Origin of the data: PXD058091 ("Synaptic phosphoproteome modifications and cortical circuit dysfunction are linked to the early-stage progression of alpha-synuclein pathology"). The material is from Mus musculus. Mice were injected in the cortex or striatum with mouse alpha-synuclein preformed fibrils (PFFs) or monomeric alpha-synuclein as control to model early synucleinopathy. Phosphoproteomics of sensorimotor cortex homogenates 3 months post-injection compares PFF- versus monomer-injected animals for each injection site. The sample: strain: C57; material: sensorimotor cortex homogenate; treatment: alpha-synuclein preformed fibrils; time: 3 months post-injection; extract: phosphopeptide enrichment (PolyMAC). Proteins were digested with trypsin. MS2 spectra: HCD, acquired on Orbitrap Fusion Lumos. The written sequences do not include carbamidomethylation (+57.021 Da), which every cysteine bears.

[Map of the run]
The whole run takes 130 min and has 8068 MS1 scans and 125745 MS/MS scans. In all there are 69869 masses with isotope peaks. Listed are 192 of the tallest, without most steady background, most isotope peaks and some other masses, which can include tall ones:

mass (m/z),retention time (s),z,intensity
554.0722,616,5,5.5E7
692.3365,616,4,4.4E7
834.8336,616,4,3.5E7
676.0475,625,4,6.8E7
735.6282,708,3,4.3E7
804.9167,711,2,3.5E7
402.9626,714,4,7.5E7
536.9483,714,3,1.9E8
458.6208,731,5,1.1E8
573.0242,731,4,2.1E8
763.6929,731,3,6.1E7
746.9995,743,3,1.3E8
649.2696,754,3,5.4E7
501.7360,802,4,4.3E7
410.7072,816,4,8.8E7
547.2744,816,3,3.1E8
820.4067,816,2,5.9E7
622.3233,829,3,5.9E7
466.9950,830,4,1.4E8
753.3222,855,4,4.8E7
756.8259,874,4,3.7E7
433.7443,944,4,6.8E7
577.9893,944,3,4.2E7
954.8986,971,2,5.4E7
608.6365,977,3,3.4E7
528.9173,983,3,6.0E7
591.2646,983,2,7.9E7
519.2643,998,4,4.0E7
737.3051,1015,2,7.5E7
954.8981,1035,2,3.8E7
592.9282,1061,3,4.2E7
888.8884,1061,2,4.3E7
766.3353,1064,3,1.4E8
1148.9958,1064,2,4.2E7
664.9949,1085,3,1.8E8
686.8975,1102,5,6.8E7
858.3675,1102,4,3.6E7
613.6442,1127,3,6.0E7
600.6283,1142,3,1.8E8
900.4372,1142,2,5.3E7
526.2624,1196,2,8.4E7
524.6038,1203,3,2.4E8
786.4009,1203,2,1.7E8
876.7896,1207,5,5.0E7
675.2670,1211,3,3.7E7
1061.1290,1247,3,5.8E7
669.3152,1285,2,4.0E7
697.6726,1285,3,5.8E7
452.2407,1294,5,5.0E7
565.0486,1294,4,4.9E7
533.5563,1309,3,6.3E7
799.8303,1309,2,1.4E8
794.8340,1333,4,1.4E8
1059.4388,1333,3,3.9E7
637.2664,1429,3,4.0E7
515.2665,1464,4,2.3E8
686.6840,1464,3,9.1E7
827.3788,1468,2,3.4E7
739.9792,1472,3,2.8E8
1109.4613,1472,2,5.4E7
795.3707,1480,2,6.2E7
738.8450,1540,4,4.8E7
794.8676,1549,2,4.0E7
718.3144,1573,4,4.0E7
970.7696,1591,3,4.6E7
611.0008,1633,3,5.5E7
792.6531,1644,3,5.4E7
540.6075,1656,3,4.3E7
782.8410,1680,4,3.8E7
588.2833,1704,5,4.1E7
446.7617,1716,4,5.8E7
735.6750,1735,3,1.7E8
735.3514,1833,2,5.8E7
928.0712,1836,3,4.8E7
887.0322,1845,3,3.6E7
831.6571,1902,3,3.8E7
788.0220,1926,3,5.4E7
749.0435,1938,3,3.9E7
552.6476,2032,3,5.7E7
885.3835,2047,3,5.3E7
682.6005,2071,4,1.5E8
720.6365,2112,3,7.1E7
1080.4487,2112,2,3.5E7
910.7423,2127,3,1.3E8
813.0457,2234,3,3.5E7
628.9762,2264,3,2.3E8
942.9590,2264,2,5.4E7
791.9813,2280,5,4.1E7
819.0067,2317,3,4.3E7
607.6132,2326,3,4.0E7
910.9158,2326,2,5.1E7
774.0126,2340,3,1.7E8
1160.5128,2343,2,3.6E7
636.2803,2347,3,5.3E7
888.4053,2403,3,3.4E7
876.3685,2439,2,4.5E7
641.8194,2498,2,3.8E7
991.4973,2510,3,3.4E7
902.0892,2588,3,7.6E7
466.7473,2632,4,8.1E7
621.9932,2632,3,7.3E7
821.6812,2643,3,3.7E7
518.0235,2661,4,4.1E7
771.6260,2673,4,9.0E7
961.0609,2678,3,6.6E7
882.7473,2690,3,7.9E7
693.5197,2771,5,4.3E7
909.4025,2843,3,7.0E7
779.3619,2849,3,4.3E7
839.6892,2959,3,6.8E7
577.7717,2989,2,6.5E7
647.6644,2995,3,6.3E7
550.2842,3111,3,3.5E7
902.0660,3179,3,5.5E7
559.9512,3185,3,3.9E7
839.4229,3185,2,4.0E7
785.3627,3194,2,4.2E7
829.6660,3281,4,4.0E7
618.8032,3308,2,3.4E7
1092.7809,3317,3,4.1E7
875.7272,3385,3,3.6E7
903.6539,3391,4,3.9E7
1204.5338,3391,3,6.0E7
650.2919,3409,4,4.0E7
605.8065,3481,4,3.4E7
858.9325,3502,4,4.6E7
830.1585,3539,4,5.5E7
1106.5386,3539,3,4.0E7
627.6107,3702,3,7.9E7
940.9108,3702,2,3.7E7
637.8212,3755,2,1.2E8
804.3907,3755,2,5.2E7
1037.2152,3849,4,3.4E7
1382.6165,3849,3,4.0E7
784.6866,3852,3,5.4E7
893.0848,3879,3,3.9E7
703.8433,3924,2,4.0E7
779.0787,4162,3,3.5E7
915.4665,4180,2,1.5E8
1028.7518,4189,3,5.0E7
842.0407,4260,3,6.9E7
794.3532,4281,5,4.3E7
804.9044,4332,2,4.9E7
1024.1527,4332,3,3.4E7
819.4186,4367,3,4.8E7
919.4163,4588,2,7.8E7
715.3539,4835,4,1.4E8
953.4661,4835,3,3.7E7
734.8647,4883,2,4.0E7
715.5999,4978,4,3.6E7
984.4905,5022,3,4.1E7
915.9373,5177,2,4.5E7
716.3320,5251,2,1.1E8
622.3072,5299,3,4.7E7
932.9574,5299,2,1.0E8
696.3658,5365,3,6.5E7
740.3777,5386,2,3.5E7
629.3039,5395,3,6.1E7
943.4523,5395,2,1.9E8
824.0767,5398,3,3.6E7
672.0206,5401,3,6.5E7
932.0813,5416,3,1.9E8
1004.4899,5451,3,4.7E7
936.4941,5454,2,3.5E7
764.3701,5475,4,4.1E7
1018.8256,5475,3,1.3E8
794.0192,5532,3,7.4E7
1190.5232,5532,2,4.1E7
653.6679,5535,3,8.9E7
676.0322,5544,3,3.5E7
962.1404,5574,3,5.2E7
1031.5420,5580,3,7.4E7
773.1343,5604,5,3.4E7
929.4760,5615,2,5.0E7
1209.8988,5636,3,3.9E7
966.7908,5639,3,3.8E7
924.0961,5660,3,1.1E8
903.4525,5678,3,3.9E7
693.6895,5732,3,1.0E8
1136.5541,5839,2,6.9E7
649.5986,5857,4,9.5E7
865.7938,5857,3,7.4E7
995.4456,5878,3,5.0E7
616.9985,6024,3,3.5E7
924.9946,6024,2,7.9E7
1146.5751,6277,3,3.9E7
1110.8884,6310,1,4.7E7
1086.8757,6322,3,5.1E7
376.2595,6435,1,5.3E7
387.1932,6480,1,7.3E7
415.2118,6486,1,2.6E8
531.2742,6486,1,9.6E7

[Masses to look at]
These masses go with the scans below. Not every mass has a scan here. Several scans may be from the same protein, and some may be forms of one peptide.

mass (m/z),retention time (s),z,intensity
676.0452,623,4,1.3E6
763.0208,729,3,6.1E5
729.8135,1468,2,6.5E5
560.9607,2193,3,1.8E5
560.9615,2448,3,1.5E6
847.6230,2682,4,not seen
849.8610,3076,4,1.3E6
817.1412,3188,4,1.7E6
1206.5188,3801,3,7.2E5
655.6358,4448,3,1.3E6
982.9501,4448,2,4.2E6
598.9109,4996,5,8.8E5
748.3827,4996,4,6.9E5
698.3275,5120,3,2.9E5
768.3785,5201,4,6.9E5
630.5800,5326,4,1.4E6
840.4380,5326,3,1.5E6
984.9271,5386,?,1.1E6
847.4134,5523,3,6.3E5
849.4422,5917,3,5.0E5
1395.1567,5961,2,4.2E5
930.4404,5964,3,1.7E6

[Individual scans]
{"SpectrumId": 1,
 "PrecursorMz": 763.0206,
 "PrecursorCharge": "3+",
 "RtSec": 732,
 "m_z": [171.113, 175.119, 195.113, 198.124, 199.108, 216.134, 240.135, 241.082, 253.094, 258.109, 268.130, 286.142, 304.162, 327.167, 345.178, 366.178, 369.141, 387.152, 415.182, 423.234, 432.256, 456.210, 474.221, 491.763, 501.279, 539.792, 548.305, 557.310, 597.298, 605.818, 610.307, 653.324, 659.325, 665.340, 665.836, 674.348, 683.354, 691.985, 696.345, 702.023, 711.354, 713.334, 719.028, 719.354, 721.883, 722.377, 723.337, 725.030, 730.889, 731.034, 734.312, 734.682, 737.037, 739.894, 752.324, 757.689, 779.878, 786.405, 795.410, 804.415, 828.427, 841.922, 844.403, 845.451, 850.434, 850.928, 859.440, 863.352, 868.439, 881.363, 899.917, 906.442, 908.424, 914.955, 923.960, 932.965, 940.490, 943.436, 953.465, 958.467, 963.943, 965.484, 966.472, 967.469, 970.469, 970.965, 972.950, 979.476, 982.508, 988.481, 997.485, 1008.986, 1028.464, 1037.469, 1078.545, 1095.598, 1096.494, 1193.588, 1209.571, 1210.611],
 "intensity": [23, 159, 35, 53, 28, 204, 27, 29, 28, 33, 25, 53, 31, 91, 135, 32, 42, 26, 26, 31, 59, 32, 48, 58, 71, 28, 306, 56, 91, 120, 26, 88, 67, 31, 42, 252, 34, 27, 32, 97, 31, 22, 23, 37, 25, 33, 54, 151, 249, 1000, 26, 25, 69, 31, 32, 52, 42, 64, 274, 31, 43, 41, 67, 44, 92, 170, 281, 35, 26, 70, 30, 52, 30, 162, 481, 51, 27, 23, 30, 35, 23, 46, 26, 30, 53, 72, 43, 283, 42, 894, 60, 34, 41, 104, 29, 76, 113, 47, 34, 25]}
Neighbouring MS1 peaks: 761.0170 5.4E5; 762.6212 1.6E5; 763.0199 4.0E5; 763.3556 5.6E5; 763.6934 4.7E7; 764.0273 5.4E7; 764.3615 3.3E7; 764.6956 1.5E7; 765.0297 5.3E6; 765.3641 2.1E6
Peak labels: no ion series assigned
Best match: none found

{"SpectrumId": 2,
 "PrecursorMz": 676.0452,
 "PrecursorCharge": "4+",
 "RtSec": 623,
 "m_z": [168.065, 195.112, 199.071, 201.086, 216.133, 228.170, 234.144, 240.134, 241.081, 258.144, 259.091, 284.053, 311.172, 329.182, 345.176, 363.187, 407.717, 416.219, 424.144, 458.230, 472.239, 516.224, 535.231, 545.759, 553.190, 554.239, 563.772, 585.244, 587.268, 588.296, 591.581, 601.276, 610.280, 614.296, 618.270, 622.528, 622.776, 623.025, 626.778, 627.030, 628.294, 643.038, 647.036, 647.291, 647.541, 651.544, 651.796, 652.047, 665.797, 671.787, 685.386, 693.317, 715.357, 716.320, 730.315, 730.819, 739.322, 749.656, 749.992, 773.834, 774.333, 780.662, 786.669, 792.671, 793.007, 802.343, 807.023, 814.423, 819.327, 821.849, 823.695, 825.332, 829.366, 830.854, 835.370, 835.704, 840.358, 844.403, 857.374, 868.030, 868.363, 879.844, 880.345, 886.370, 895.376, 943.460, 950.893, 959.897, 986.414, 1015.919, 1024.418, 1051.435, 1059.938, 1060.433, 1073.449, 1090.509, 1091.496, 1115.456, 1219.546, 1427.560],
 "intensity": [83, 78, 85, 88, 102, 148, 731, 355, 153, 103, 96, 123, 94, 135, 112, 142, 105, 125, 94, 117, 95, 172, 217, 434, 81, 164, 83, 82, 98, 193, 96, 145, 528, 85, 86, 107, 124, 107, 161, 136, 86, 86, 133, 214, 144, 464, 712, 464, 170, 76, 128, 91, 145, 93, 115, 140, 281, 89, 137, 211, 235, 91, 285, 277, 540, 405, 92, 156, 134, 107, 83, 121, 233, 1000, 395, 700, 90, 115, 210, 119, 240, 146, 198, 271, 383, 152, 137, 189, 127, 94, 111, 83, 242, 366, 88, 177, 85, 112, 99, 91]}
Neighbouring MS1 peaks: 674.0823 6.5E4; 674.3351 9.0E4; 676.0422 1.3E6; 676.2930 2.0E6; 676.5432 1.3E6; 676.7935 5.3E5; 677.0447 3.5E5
Peak labels: no ion series assigned
Best match: not identified

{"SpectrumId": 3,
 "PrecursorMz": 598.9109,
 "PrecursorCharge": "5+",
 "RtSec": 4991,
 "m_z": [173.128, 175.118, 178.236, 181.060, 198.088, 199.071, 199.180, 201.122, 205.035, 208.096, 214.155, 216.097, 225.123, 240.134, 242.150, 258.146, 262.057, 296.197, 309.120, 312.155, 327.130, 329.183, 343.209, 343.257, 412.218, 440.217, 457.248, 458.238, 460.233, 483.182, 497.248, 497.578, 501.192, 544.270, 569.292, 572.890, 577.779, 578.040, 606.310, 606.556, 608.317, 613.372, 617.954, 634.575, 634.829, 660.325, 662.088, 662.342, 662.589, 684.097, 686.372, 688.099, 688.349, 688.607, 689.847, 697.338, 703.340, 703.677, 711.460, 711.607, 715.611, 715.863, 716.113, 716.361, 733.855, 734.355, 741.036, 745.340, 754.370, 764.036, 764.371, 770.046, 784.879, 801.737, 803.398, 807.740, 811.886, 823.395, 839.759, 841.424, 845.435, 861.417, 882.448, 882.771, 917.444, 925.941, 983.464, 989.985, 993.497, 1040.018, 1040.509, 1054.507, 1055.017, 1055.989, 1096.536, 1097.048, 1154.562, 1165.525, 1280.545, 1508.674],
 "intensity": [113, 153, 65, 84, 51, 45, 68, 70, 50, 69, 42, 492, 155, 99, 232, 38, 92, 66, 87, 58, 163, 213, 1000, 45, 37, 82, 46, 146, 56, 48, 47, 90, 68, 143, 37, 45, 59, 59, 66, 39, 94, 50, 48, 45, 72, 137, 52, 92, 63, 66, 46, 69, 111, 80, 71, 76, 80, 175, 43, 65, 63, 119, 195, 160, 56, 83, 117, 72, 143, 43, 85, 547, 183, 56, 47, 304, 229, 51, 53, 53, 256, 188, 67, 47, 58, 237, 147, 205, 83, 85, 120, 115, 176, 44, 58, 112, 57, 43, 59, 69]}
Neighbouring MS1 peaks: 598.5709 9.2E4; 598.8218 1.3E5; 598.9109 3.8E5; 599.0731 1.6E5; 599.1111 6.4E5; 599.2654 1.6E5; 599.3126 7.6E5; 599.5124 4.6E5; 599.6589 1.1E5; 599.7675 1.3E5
Peak labels:
y1 +R	175.118
y3 +PA	343.209
y4 +D	458.238
y9^2+	544.270
y10^2+ +K	608.317
y11^2+ +Y	689.847
y11^3+	460.233
y12^2+ +E	754.370
y13^2+ +D	811.886
y14^2+ +V	861.417
y15^2+ +E	925.941
y16^2+ +K	989.985
y16^3+	660.325
y17^2+ +E	1054.507
y17^3+	703.340
y18^3+ +I	741.036
y19^2+ +S	1154.562
y19^3+	770.046
y20^3+ +L	807.740
y21^3+ +L	845.435
b2 +LQ	242.150
b3 +S	329.183
b2-NH3	225.123
b3-NH3	312.155
b4-NH3	440.217
a2	214.155
internal LS-CO	173.128
internal QS-H2O	198.088
internal LS	201.122
internal QS	216.097
internal EK-H2O	240.134
internal EK	258.146
y17^3+ 13C	703.677
y17^2+ 13C	1055.017
Best match: LQSQLLSIEKEVDEYKNFRPDDPAR
Estimated probability: 99%

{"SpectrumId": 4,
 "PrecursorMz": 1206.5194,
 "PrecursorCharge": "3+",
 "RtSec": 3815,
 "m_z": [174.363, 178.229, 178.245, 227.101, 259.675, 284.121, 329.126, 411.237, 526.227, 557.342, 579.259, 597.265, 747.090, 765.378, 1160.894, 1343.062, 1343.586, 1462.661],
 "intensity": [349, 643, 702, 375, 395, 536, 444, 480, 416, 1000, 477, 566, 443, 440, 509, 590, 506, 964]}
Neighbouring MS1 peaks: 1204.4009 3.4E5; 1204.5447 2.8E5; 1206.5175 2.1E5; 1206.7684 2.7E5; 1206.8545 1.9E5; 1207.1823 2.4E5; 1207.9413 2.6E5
Peak labels:
y5	557.342
y25^2+	1343.062
b7	526.227
b8 +A	597.265
b8-H2O	579.259
internal APC	329.126
internal PGKQ	411.237
Best match: GGPEGGAAPAAPCAAGSGPADTEMEEVFDHGS(+79.97)PGKQK
Estimated probability: 55%

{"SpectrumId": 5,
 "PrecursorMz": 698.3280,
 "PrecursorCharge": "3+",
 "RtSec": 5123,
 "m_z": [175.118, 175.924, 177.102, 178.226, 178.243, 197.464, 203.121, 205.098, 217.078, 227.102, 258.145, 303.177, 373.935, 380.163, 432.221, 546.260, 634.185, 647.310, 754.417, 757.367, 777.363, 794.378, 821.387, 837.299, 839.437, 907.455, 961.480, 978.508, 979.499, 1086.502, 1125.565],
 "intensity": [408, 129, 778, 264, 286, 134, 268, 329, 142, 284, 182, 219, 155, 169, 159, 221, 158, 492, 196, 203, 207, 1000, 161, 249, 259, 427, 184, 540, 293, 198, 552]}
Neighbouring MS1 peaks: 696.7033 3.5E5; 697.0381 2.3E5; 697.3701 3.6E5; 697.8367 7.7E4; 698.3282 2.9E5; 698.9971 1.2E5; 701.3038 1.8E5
Peak labels:
y1 +R	175.118
y2 +Q	303.177
y3 +E	432.221
y5 +NT	647.310
y6 +F	794.378
y7 +L	907.455
y8 +A	978.508
y9 +F	1125.565
b2 +GF	205.098
y8-NH3	961.480
a2	177.102
Best match: GFMS(+79.97)SKHIFALFNTEQR
Estimated probability: 55%
Lower-ranked matches: GFMSS(+79.97)KHIFALFNTEQR (45%)
The doubt is over which residue is modified.

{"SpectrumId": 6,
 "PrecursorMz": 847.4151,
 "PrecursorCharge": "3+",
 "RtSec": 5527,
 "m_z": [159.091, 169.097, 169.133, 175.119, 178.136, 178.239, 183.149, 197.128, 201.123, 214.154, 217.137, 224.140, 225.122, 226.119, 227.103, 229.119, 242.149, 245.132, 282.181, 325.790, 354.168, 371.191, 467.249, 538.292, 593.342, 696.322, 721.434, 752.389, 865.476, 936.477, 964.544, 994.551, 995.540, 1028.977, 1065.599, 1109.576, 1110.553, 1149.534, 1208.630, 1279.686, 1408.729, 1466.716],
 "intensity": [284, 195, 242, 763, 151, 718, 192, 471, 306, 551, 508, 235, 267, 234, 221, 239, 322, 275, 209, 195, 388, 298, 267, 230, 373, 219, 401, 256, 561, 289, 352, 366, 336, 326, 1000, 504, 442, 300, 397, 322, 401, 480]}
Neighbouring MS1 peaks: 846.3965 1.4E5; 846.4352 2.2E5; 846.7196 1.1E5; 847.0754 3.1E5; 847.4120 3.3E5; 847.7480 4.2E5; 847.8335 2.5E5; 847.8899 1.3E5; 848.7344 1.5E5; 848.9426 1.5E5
Peak labels:
y1 +R	175.119
y5	593.342
y6 +K	721.434
y8 +SW	994.551
y9 +D	1109.576
y10 +V	1208.630
y12 +EE	1466.716
y19^2+	1149.534
b2 +QL	242.149
b3 +E	371.191
b2-H2O	224.140
b2-NH3	225.122
b3-NH3	354.168
b4-NH3	467.249
b5-NH3	538.292
a2	214.154
internal EV-CO	201.123
internal EV	229.119
immonium W	159.091
Best match: QLELACETQEEVDSWKASFLR as its M+1 isotope
Estimated probability: 90%

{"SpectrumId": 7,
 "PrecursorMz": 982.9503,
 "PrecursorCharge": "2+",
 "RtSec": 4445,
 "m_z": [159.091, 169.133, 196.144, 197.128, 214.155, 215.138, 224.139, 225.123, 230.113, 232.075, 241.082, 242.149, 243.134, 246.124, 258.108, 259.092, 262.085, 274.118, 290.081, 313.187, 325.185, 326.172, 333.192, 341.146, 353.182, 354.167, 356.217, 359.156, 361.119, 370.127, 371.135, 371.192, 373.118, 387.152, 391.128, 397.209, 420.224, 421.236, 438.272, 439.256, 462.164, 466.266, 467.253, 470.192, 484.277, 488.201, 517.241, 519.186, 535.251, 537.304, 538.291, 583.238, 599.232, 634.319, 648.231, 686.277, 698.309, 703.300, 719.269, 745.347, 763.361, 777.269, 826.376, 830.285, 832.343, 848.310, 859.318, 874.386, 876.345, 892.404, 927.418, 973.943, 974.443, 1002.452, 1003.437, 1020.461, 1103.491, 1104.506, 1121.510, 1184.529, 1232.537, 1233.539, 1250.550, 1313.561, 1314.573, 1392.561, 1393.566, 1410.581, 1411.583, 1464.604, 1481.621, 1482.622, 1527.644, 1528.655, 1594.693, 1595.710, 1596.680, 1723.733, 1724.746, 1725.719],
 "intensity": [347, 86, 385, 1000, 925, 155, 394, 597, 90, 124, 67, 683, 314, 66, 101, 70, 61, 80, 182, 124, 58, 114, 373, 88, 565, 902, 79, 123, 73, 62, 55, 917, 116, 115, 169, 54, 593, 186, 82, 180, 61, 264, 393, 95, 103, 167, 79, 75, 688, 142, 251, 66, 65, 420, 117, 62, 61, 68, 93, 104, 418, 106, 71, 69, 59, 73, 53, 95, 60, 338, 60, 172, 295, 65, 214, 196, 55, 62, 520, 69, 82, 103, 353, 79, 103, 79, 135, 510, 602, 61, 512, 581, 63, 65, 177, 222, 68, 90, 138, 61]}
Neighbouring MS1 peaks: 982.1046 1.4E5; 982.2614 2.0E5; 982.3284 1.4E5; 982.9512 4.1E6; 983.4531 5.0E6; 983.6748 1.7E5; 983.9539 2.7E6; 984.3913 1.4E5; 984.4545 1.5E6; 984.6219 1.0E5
Peak labels:
y2 +WK	333.192
y3 +S	420.224
y4 +D	535.251
y5 +V	634.319
y6 +E	763.361
y7 +E	892.404
y8 +Q	1020.461
y9 +T	1121.510
y10 +E	1250.550
y11 +C	1410.581
y12 +A	1481.621
y13 +L	1594.693
y14 +E	1723.733
b2 +QL	242.149
b3 +E	371.192
b4 +L	484.277
y4-H2O	517.241
y6-H2O	745.347
y7-H2O	874.386
y8-H2O	1002.452
y8-NH3	1003.437
y9-H2O	1103.491
y10-H2O	1232.537
y11-H2O	1392.561
y11-NH3	1393.566
y12-NH3	1464.604
b2-H2O	224.139
b2-NH3	225.123
b3-H2O	353.182
b3-NH3	354.167
b4-H2O	466.266
b4-NH3	467.253
b5-H2O	537.304
b5-NH3	538.291
b7-H2O	826.376
b8-H2O	927.418
b10-H2O	1184.529
b11-H2O	1313.561
b13-NH3	1528.655
a2	214.155
precursor-H2O^2+	973.943
precursor-NH3^2+	974.443
internal LE-CO	215.138
internal TQ	230.113
internal AC	232.075
internal EE-H2O	241.082
internal LE	243.134
internal SW-CO	246.124
internal QE	258.108
internal EE	259.092
internal CE-CO	262.085
internal SW	274.118
internal CE	290.081
internal ETQ-H2O	341.146
internal LEL	356.217
internal ETQ	359.156
internal ACE	361.119
internal CET-H2O	373.118
internal QEE	387.152
internal CET	391.128
internal ACET	462.164
internal ETQE	488.201
internal CETQ	519.186
immonium W	159.091
y10-H2O 13C	1233.539
b11-H2O 13C	1314.573
y11 13C	1411.583
y12 13C	1482.622
y13 13C	1595.710
y14 13C	1724.746
Best match: QLELACETQEEVDSWK
Estimated probability: 99%

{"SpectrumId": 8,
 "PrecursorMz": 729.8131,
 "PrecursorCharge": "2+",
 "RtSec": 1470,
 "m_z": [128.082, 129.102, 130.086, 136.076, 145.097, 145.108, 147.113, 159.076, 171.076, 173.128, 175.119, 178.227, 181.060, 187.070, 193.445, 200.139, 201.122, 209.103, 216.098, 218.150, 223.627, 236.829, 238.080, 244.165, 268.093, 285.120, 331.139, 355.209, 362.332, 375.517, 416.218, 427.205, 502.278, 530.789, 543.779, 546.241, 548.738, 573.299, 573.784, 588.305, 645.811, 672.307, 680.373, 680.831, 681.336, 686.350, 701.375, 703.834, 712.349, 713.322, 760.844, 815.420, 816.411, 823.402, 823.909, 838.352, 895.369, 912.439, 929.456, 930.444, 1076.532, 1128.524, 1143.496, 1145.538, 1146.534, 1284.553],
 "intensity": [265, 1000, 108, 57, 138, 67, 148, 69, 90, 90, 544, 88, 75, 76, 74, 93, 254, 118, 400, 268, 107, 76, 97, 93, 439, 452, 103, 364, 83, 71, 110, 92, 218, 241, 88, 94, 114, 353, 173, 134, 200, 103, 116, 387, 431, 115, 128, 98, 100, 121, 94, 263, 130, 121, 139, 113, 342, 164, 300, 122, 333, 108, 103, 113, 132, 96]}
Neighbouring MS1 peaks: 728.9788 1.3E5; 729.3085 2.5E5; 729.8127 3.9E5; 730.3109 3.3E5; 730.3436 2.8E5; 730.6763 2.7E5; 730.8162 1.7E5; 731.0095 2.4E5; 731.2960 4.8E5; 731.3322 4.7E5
Peak labels:
y1 +K	147.113
y2 +A	218.150
y3 +H	355.209
y4 +F	502.278
y6 +QA	701.375
y7 +N	815.420
y8 +N	929.456
y9 +F	1076.532
b2 +SQ	216.098
y1-H2O	129.102
y1-NH3	130.086
y2-H2O	200.139
y2-NH3	201.122
y8-NH3	912.439
y10-H3PO4	1145.538
b3-H3PO4	285.120
b5-H3PO4	546.241
b10-H3PO4	1143.496
precursor-H3PO4^2+	680.831
precursor-H3PO4^2+ 13C	681.336
y10-H3PO4 13C	1146.534
Best match: SQS(+79.97)FNNQAFHAK
Estimated probability: 95%

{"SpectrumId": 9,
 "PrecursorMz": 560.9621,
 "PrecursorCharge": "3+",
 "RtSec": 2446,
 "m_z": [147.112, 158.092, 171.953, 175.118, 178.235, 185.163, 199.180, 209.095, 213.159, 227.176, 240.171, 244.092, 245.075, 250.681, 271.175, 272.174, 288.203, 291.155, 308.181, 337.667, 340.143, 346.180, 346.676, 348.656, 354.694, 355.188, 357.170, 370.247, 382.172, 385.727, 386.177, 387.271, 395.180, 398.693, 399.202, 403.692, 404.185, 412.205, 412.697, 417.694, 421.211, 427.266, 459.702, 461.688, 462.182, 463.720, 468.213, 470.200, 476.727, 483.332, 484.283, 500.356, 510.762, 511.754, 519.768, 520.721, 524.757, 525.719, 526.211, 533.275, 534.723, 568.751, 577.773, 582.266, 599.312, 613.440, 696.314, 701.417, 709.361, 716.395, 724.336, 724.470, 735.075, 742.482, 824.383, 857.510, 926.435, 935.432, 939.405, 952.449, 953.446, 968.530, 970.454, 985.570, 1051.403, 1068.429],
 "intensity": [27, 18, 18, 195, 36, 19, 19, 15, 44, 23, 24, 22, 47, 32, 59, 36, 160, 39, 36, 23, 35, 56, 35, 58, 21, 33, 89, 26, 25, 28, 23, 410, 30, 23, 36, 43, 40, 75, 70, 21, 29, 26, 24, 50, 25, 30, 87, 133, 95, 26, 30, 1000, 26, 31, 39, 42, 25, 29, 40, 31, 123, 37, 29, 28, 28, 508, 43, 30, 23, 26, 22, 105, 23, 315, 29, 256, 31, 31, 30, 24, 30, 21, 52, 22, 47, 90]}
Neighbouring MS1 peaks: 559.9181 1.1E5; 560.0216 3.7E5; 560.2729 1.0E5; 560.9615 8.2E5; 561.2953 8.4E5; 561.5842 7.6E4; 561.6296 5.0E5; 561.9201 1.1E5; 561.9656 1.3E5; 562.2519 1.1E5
Peak labels:
y1 +R	175.118
y2 +I	288.203
y3 +V	387.271
y4 +L	500.356
y4^2+	250.681
y5 +I	613.440
y6 +E	742.482
y7 +D	857.510
y8 +Q	985.570
b5	582.266
b6 +N	696.314
b6^2+	348.656
b8 +QD	939.405
b8^2+	470.200
b9 +E	1068.429
b9^2+	534.723
y1-NH3	158.092
y2-NH3	271.175
y3-NH3	370.247
y4-NH3	483.332
y6-H2O	724.470
y8-NH3	968.530
b2-NH3	240.171
b4-H3PO4	427.266
b5-H3PO4	484.283
b6-NH3^2+	340.143
b8-H3PO4^2+	421.211
b8-NH3^2+	461.688
b9-H3PO4	970.454
b9-NH3	1051.403
b9-H2O^2+	525.719
b9-NH3^2+	526.211
internal LV-CO	185.163
internal IL-CO	199.180
internal LV	213.159
internal IL	227.176
internal QD	244.092
internal DE	245.075
Best match: KKTS(+79.97)GNQDEILVIR
Estimated probability: 55%
Lower-ranked matches: KKT(+79.97)SGNQDEILVIR (40%)
The doubt is over which residue is modified.

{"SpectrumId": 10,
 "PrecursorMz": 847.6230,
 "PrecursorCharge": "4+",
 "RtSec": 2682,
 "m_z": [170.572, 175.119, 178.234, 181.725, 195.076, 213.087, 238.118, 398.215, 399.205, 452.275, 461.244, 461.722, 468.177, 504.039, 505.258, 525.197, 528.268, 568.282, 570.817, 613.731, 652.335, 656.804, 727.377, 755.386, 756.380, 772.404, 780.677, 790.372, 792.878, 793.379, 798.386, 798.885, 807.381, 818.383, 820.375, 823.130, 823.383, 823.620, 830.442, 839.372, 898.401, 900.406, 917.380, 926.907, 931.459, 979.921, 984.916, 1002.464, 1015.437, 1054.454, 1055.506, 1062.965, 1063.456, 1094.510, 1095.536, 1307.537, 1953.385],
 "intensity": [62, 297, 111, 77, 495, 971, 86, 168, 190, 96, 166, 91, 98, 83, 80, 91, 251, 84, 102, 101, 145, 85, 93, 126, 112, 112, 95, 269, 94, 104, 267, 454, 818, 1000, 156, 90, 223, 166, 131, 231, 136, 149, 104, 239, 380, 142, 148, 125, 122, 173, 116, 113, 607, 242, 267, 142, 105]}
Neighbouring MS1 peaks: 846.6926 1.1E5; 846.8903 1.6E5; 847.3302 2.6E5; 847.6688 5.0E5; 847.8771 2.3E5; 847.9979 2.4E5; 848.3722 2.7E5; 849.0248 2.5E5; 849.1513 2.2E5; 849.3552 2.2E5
Peak labels:
y1 +R	175.119
y6^2+	399.205
y13^2+	807.381
b4	398.215
b7 +PPY	755.386
b10^2+ +KGD	528.268
y13-H2O^2+	798.386
y16-NH3^2+	979.921
y21-H2O^2+	1307.537
y13-H2O^2+ 13C	798.885
Best match: SGPRPPYKGDIY(+79.97)CSDPALYCPDEREHAR as its M+1 isotope
Estimated probability: 45%
Lower-ranked matches: SGPRPPYKGDIYCS(+79.97)DPALYCPDEREHAR as its M+1 isotope (10%)
The doubt is over which residue is modified.

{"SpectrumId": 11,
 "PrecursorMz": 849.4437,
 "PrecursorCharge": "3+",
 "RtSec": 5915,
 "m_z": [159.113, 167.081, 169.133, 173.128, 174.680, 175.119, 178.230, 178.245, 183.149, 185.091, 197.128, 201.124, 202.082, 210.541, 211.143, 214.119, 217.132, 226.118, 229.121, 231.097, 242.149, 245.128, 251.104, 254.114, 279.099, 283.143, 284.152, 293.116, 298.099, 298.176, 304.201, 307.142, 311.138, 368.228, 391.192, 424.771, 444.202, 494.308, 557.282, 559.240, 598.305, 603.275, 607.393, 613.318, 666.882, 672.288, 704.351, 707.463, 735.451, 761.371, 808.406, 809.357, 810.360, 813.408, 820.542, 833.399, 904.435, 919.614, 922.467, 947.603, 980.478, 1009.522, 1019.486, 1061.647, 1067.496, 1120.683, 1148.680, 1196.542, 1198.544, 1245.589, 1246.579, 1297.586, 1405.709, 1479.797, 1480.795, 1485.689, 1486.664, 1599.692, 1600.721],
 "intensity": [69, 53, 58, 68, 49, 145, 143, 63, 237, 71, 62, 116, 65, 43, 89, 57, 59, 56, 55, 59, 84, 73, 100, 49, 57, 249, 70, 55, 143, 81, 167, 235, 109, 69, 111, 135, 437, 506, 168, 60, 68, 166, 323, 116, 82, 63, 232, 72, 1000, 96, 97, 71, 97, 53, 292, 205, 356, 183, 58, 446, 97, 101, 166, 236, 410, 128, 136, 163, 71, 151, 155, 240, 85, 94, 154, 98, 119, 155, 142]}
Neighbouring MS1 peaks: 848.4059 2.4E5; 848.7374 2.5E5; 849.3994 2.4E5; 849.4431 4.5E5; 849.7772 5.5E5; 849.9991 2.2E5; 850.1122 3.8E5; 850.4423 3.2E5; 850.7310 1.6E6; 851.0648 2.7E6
Peak labels:
y2 +CK	307.142
y3 +H	444.202
y4 +L	557.282
y5 +F	704.351
y6 +E	833.399
y7 +A	904.435
y8 +Y	1067.496
y9 +E	1196.542
y10 +T	1297.586
y13 +NST	1599.692
b4	494.308
b5 +L	607.393
b5^2+	304.201
b6 +Q	735.451
b6^2+	368.228
b7^2+ +L	424.771
b8 +V	947.603
b9 +N	1061.647
b10 +S	1148.680
b13 +TTE	1479.797
b12-H2O^2+	666.882
a8	919.614
a10	1120.683
internal PL-CO	183.149
internal NS	202.082
internal PL	211.143
internal VN	214.119
internal TE	231.097
internal LQ	242.149
internal HC	298.099
b13 13C	1480.795
Best match: (+27.99)-RPLVLQLVNSTTEYAEFLHCK
Estimated probability: 80%

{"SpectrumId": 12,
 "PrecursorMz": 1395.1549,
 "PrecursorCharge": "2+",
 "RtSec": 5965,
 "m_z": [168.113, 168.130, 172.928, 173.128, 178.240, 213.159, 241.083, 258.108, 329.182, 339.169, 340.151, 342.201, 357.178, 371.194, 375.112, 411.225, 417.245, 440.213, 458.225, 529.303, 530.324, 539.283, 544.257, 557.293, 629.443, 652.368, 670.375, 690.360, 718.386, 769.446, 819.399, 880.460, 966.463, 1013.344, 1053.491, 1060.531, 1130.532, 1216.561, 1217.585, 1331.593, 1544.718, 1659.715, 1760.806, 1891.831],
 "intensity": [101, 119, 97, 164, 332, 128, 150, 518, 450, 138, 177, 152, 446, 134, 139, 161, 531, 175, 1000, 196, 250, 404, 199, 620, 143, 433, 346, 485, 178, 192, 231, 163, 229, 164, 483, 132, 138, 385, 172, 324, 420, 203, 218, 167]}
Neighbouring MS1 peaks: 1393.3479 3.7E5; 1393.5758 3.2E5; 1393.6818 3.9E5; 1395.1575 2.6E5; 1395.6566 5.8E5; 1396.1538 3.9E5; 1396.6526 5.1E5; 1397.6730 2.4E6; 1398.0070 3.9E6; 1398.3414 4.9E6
Peak labels:
y4	417.245
y5 +I	530.324
y6 +C	690.360
y7 +E	819.399
y8 +F	966.463
y9 +S	1053.491
y10 +Y	1216.561
y11 +D	1331.593
y14 +GGV	1544.718
y15 +D	1659.715
y16 +T	1760.806
y17 +M	1891.831
b3 +SIQ	329.182
b4 +E	458.225
b5 +V	557.293
b6 +L	670.375
b7 +V	769.446
b4-H2O	440.213
b5-H2O	539.283
b6-H2O	652.368
b8-H2O	880.460
a2	173.128
internal VL	213.159
internal QE	258.108
internal QEV-H2O	339.169
internal EVL	342.201
internal QEV	357.178
internal IQE	371.194
Best match: SIQEVLVEMTDGGVDYSFECIGNVK
Estimated probability: 99%

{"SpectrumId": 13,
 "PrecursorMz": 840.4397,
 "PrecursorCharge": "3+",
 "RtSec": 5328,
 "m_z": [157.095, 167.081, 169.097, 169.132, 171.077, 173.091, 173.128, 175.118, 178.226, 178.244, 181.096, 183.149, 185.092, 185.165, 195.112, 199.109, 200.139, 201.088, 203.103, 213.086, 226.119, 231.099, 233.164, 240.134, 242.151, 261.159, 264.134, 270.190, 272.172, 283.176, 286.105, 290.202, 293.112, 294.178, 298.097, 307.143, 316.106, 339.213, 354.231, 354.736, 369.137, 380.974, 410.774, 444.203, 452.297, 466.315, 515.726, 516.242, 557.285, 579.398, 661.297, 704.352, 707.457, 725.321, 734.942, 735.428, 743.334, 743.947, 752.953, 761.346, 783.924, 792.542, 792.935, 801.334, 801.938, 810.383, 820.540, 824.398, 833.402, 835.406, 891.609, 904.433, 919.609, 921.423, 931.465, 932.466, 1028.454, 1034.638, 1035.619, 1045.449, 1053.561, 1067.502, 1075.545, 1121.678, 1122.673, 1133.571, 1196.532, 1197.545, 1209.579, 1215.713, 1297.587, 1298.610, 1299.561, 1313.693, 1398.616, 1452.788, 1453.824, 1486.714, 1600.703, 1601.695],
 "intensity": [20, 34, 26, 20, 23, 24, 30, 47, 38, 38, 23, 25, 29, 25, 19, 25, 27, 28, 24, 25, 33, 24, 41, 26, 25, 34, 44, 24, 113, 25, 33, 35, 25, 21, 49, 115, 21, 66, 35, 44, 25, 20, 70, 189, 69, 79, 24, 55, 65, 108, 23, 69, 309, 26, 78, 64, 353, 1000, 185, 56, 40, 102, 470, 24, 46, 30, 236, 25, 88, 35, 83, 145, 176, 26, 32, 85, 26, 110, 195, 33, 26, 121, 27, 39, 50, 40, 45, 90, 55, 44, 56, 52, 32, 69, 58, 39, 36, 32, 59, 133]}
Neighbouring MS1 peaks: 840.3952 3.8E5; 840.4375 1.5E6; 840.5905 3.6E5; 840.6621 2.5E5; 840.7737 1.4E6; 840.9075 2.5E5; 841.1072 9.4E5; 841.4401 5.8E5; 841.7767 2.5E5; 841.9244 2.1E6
Peak labels:
y2 +CK	307.143
y3 +H	444.203
y4 +L	557.285
y5 +F	704.352
y6 +E	833.402
y7 +A	904.433
y8 +Y	1067.502
y9 +E	1196.532
y10 +T	1297.587
y11 +T	1398.616
y12^2+ +S	743.334
y13 +N(+0.98)	1600.703
y19^2+	1133.571
b4	466.315
b5 +L	579.398
b5^2+	290.202
b6 +Q	707.457
b6^2+	354.231
b7 +L	820.540
b7^2+	410.774
b8 +V	919.609
b9 +N(+0.98)	1034.638
b10 +S	1121.678
b13 +TTE	1452.788
b3-H2O^2+	175.118
a7	792.542
a8	891.609
b10 13C	1122.673
Best match: RPLVLQLVN(+0.98)STTEYAEFLHCK
Estimated probability: 99%

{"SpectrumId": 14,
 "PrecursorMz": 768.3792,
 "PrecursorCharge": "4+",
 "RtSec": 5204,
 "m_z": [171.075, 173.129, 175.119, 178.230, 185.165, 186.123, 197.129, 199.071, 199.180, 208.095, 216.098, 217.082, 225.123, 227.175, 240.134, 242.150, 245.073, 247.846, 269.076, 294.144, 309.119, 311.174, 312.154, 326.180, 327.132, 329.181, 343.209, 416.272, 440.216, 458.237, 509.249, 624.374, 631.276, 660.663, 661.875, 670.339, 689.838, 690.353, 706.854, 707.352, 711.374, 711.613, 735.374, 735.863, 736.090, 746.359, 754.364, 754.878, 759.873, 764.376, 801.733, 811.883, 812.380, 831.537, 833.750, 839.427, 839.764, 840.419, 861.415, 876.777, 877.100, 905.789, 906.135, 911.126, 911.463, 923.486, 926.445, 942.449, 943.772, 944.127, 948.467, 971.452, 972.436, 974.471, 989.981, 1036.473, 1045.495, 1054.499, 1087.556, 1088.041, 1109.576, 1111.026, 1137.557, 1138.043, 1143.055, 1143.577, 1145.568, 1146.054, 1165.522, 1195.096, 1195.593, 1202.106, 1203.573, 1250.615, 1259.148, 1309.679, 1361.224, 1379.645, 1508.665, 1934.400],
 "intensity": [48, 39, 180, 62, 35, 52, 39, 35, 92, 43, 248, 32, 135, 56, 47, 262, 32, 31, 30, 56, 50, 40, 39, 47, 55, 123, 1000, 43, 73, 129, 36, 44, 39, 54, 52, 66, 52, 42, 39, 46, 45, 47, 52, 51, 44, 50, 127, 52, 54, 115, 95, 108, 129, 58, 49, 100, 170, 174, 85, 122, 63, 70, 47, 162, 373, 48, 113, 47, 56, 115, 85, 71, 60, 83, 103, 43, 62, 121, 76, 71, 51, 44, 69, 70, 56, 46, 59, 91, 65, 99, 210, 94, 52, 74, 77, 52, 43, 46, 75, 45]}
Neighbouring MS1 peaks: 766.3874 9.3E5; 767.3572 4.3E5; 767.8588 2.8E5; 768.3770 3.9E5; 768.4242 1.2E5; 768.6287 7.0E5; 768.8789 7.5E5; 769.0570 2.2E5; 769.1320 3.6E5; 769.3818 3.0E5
Compared with scan 3, the neutral mass is about 79.97 Da heavier. The peaks in common include that scan's y3, y4, y11^2+, y12^2+, y13^2+, y14^2+, y16^2+ and y17^2+.
Peak labels:
y1 +R	175.119
y3 +PA	343.209
y4 +D	458.237
y11^2+	689.838
y12^2+ +E	754.364
y13^2+ +D	811.883
y14^2+ +V	861.415
y16^2+ +KE	989.981
y17^2+ +E	1054.499
y18^2+ +I	1111.026
y23^3+	943.772
b2 +LQ	242.150
b3 +S	329.181
b23^3+	942.449
y3-NH3	326.180
y17-H2O^2+	1045.495
y19-H3PO4^2+	1145.568
y20-H3PO4^2+	1202.106
b2-NH3	225.123
b3-H2O	311.174
b3-NH3	312.154
b4-NH3	440.216
y13^2+ 13C	812.380
Best match: LQSQLLS(+79.97)IEKEVDEYKNFRPDDPAR
Estimated probability: 98%

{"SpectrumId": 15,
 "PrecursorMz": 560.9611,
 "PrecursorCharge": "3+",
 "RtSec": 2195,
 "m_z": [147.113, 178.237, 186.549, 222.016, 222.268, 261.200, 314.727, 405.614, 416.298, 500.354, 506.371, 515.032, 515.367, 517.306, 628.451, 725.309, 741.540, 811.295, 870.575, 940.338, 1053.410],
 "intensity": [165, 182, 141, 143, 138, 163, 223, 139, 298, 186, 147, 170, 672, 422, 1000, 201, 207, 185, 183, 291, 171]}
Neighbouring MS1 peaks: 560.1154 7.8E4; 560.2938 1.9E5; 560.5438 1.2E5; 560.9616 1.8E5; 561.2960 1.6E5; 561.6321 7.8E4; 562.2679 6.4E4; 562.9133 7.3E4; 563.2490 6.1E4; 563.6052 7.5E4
Peak labels:
y1 +K	147.113
y3 +IR	416.298
y4 +V	515.367
y5 +L	628.451
y5^2+	314.727
y6 +I	741.540
y7 +E	870.575
b7	811.295
b8 +E	940.338
b9 +I	1053.410
Best match: KT(+79.97)SGNQDEILVIRK
Estimated probability: 55%
Lower-ranked matches: KTS(+79.97)GNQDEILVIRK (35%)
The doubt is over which residue is modified.

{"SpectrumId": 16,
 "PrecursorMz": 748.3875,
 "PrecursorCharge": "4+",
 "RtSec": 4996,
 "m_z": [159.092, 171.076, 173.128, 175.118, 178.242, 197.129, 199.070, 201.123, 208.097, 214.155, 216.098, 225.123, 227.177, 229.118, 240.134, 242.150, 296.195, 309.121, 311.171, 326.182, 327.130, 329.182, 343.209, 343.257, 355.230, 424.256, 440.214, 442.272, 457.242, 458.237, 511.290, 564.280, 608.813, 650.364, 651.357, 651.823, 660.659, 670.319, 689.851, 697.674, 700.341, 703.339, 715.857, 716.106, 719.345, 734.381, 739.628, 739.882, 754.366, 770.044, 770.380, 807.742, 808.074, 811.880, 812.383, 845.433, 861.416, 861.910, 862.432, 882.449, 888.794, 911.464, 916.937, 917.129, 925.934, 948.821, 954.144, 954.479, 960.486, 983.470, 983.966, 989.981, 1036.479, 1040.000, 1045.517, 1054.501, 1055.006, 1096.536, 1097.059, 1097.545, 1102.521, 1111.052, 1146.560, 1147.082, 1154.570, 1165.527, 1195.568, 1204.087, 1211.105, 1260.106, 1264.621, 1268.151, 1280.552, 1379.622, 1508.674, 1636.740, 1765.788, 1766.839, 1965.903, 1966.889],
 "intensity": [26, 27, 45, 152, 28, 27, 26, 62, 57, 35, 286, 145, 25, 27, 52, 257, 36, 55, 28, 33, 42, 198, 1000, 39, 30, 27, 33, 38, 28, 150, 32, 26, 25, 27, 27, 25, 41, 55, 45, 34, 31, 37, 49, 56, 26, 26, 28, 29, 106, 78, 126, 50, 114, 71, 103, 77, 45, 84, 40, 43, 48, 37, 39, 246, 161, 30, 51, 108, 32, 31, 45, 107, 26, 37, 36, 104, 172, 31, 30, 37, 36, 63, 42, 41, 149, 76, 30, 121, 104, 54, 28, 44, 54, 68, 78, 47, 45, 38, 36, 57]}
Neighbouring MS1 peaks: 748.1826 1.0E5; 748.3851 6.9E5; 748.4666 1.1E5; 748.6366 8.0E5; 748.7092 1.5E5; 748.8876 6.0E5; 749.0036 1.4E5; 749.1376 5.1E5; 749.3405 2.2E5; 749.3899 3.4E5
Same neutral mass as scan 3, in a different charge state and at about the same time. Recurring here: that scan's y15^2+, y16^2+, y17^2+, y17^3+, y19^2+, y19^3+, y20^3+ and y21^3+.
Peak labels:
y1 +R	175.118
y3 +PA	343.209
y4 +D	458.237
y6 +PD	670.319
y11^2+	689.851
y12^2+ +E	754.366
y13^2+ +D	811.880
y14^2+ +V	861.416
y15^2+ +E	925.934
y16^2+ +K	989.981
y17^2+ +E	1054.501
y17^3+	703.339
y18^2+ +I	1111.052
y19^2+ +S	1154.570
y19^3+	770.044
y20^2+ +L	1211.105
y20^3+	807.742
y21^3+ +L	845.433
y23^3+ +SQ	917.129
b2 +LQ	242.150
b3 +S	329.182
b4 +Q	457.242
y3-NH3	326.182
y15-H2O^2+	916.937
y18-NH3^2+	1102.521
b2-NH3	225.123
b3-H2O	311.171
b4-NH3	440.214
a2	214.155
internal LS-CO	173.128
internal LS	201.123
internal QS	216.098
internal LL	227.177
internal EV	229.118
y19^3+ 13C	770.380
y20^3+ 13C	808.074
y13^2+ 13C	812.383
y14^2+ 13C	861.910
y17^2+ 13C	1055.006
Best match: LQSQLLSIEKEVDEYKNFRPDDPAR
Estimated probability: 99%

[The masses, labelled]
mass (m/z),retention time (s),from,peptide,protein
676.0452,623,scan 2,unknown,-
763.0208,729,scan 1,unknown,-
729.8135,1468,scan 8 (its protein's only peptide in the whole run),SQS(+79.97)FNNQAFHAK,Ppp4r4 (rests on one peptide)
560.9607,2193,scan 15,KT(+79.97)SGNQDEILVIRK (site uncertain),Dnm1
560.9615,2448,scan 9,KKTS(+79.97)GNQDEILVIR (site uncertain),Dnm1
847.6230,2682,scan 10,SGPRPPYKGDIY(+79.97)CSDPALYCPDEREHAR as its M+1 isotope (only a guess),"Begain, if the peptide is right"
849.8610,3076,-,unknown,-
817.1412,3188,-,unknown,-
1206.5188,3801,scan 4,GGPEGGAAPAAPCAAGSGPADTEMEEVFDHGS(+79.97)PGKQK (uncertain),"Smarca5, if the peptide is right"
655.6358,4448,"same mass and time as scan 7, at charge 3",QLELACETQEEVDSWK,Dnm1
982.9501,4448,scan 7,QLELACETQEEVDSWK,Dnm1
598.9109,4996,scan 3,LQSQLLSIEKEVDEYKNFRPDDPAR,Dnm1
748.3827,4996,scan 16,LQSQLLSIEKEVDEYKNFRPDDPAR,Dnm1
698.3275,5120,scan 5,GFMS(+79.97)SKHIFALFNTEQR (site uncertain),Dnm1
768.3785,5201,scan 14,LQSQLLS(+79.97)IEKEVDEYKNFRPDDPAR,Dnm1
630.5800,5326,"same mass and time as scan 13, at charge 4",RPLVLQLVN(+0.98)STTEYAEFLHCK,Dnm1
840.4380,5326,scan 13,RPLVLQLVN(+0.98)STTEYAEFLHCK,Dnm1
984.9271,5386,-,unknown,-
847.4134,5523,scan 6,QLELACETQEEVDSWKASFLR as its M+1 isotope,Dnm1
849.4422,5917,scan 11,(+27.99)-RPLVLQLVNSTTEYAEFLHCK (uncertain),"Dnm1, if the peptide is right"
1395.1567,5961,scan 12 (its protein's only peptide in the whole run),SIQEVLVEMTDGGVDYSFECIGNVK,Adh5 (rests on one peptide)
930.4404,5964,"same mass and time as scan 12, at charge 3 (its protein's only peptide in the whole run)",SIQEVLVEMTDGGVDYSFECIGNVK,Adh5 (rests on one peptide)

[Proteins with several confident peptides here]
- Scans 3, 5, 6, 7, 9, 13, 14, 15 and 16: 7 peptides of Dynamin-1 (Dnm1, P39053). These scans cover residues 67-87, 300-324, 509-523, 578-594 and 602-622 of its 867 residues. Scan 11 may belong here too.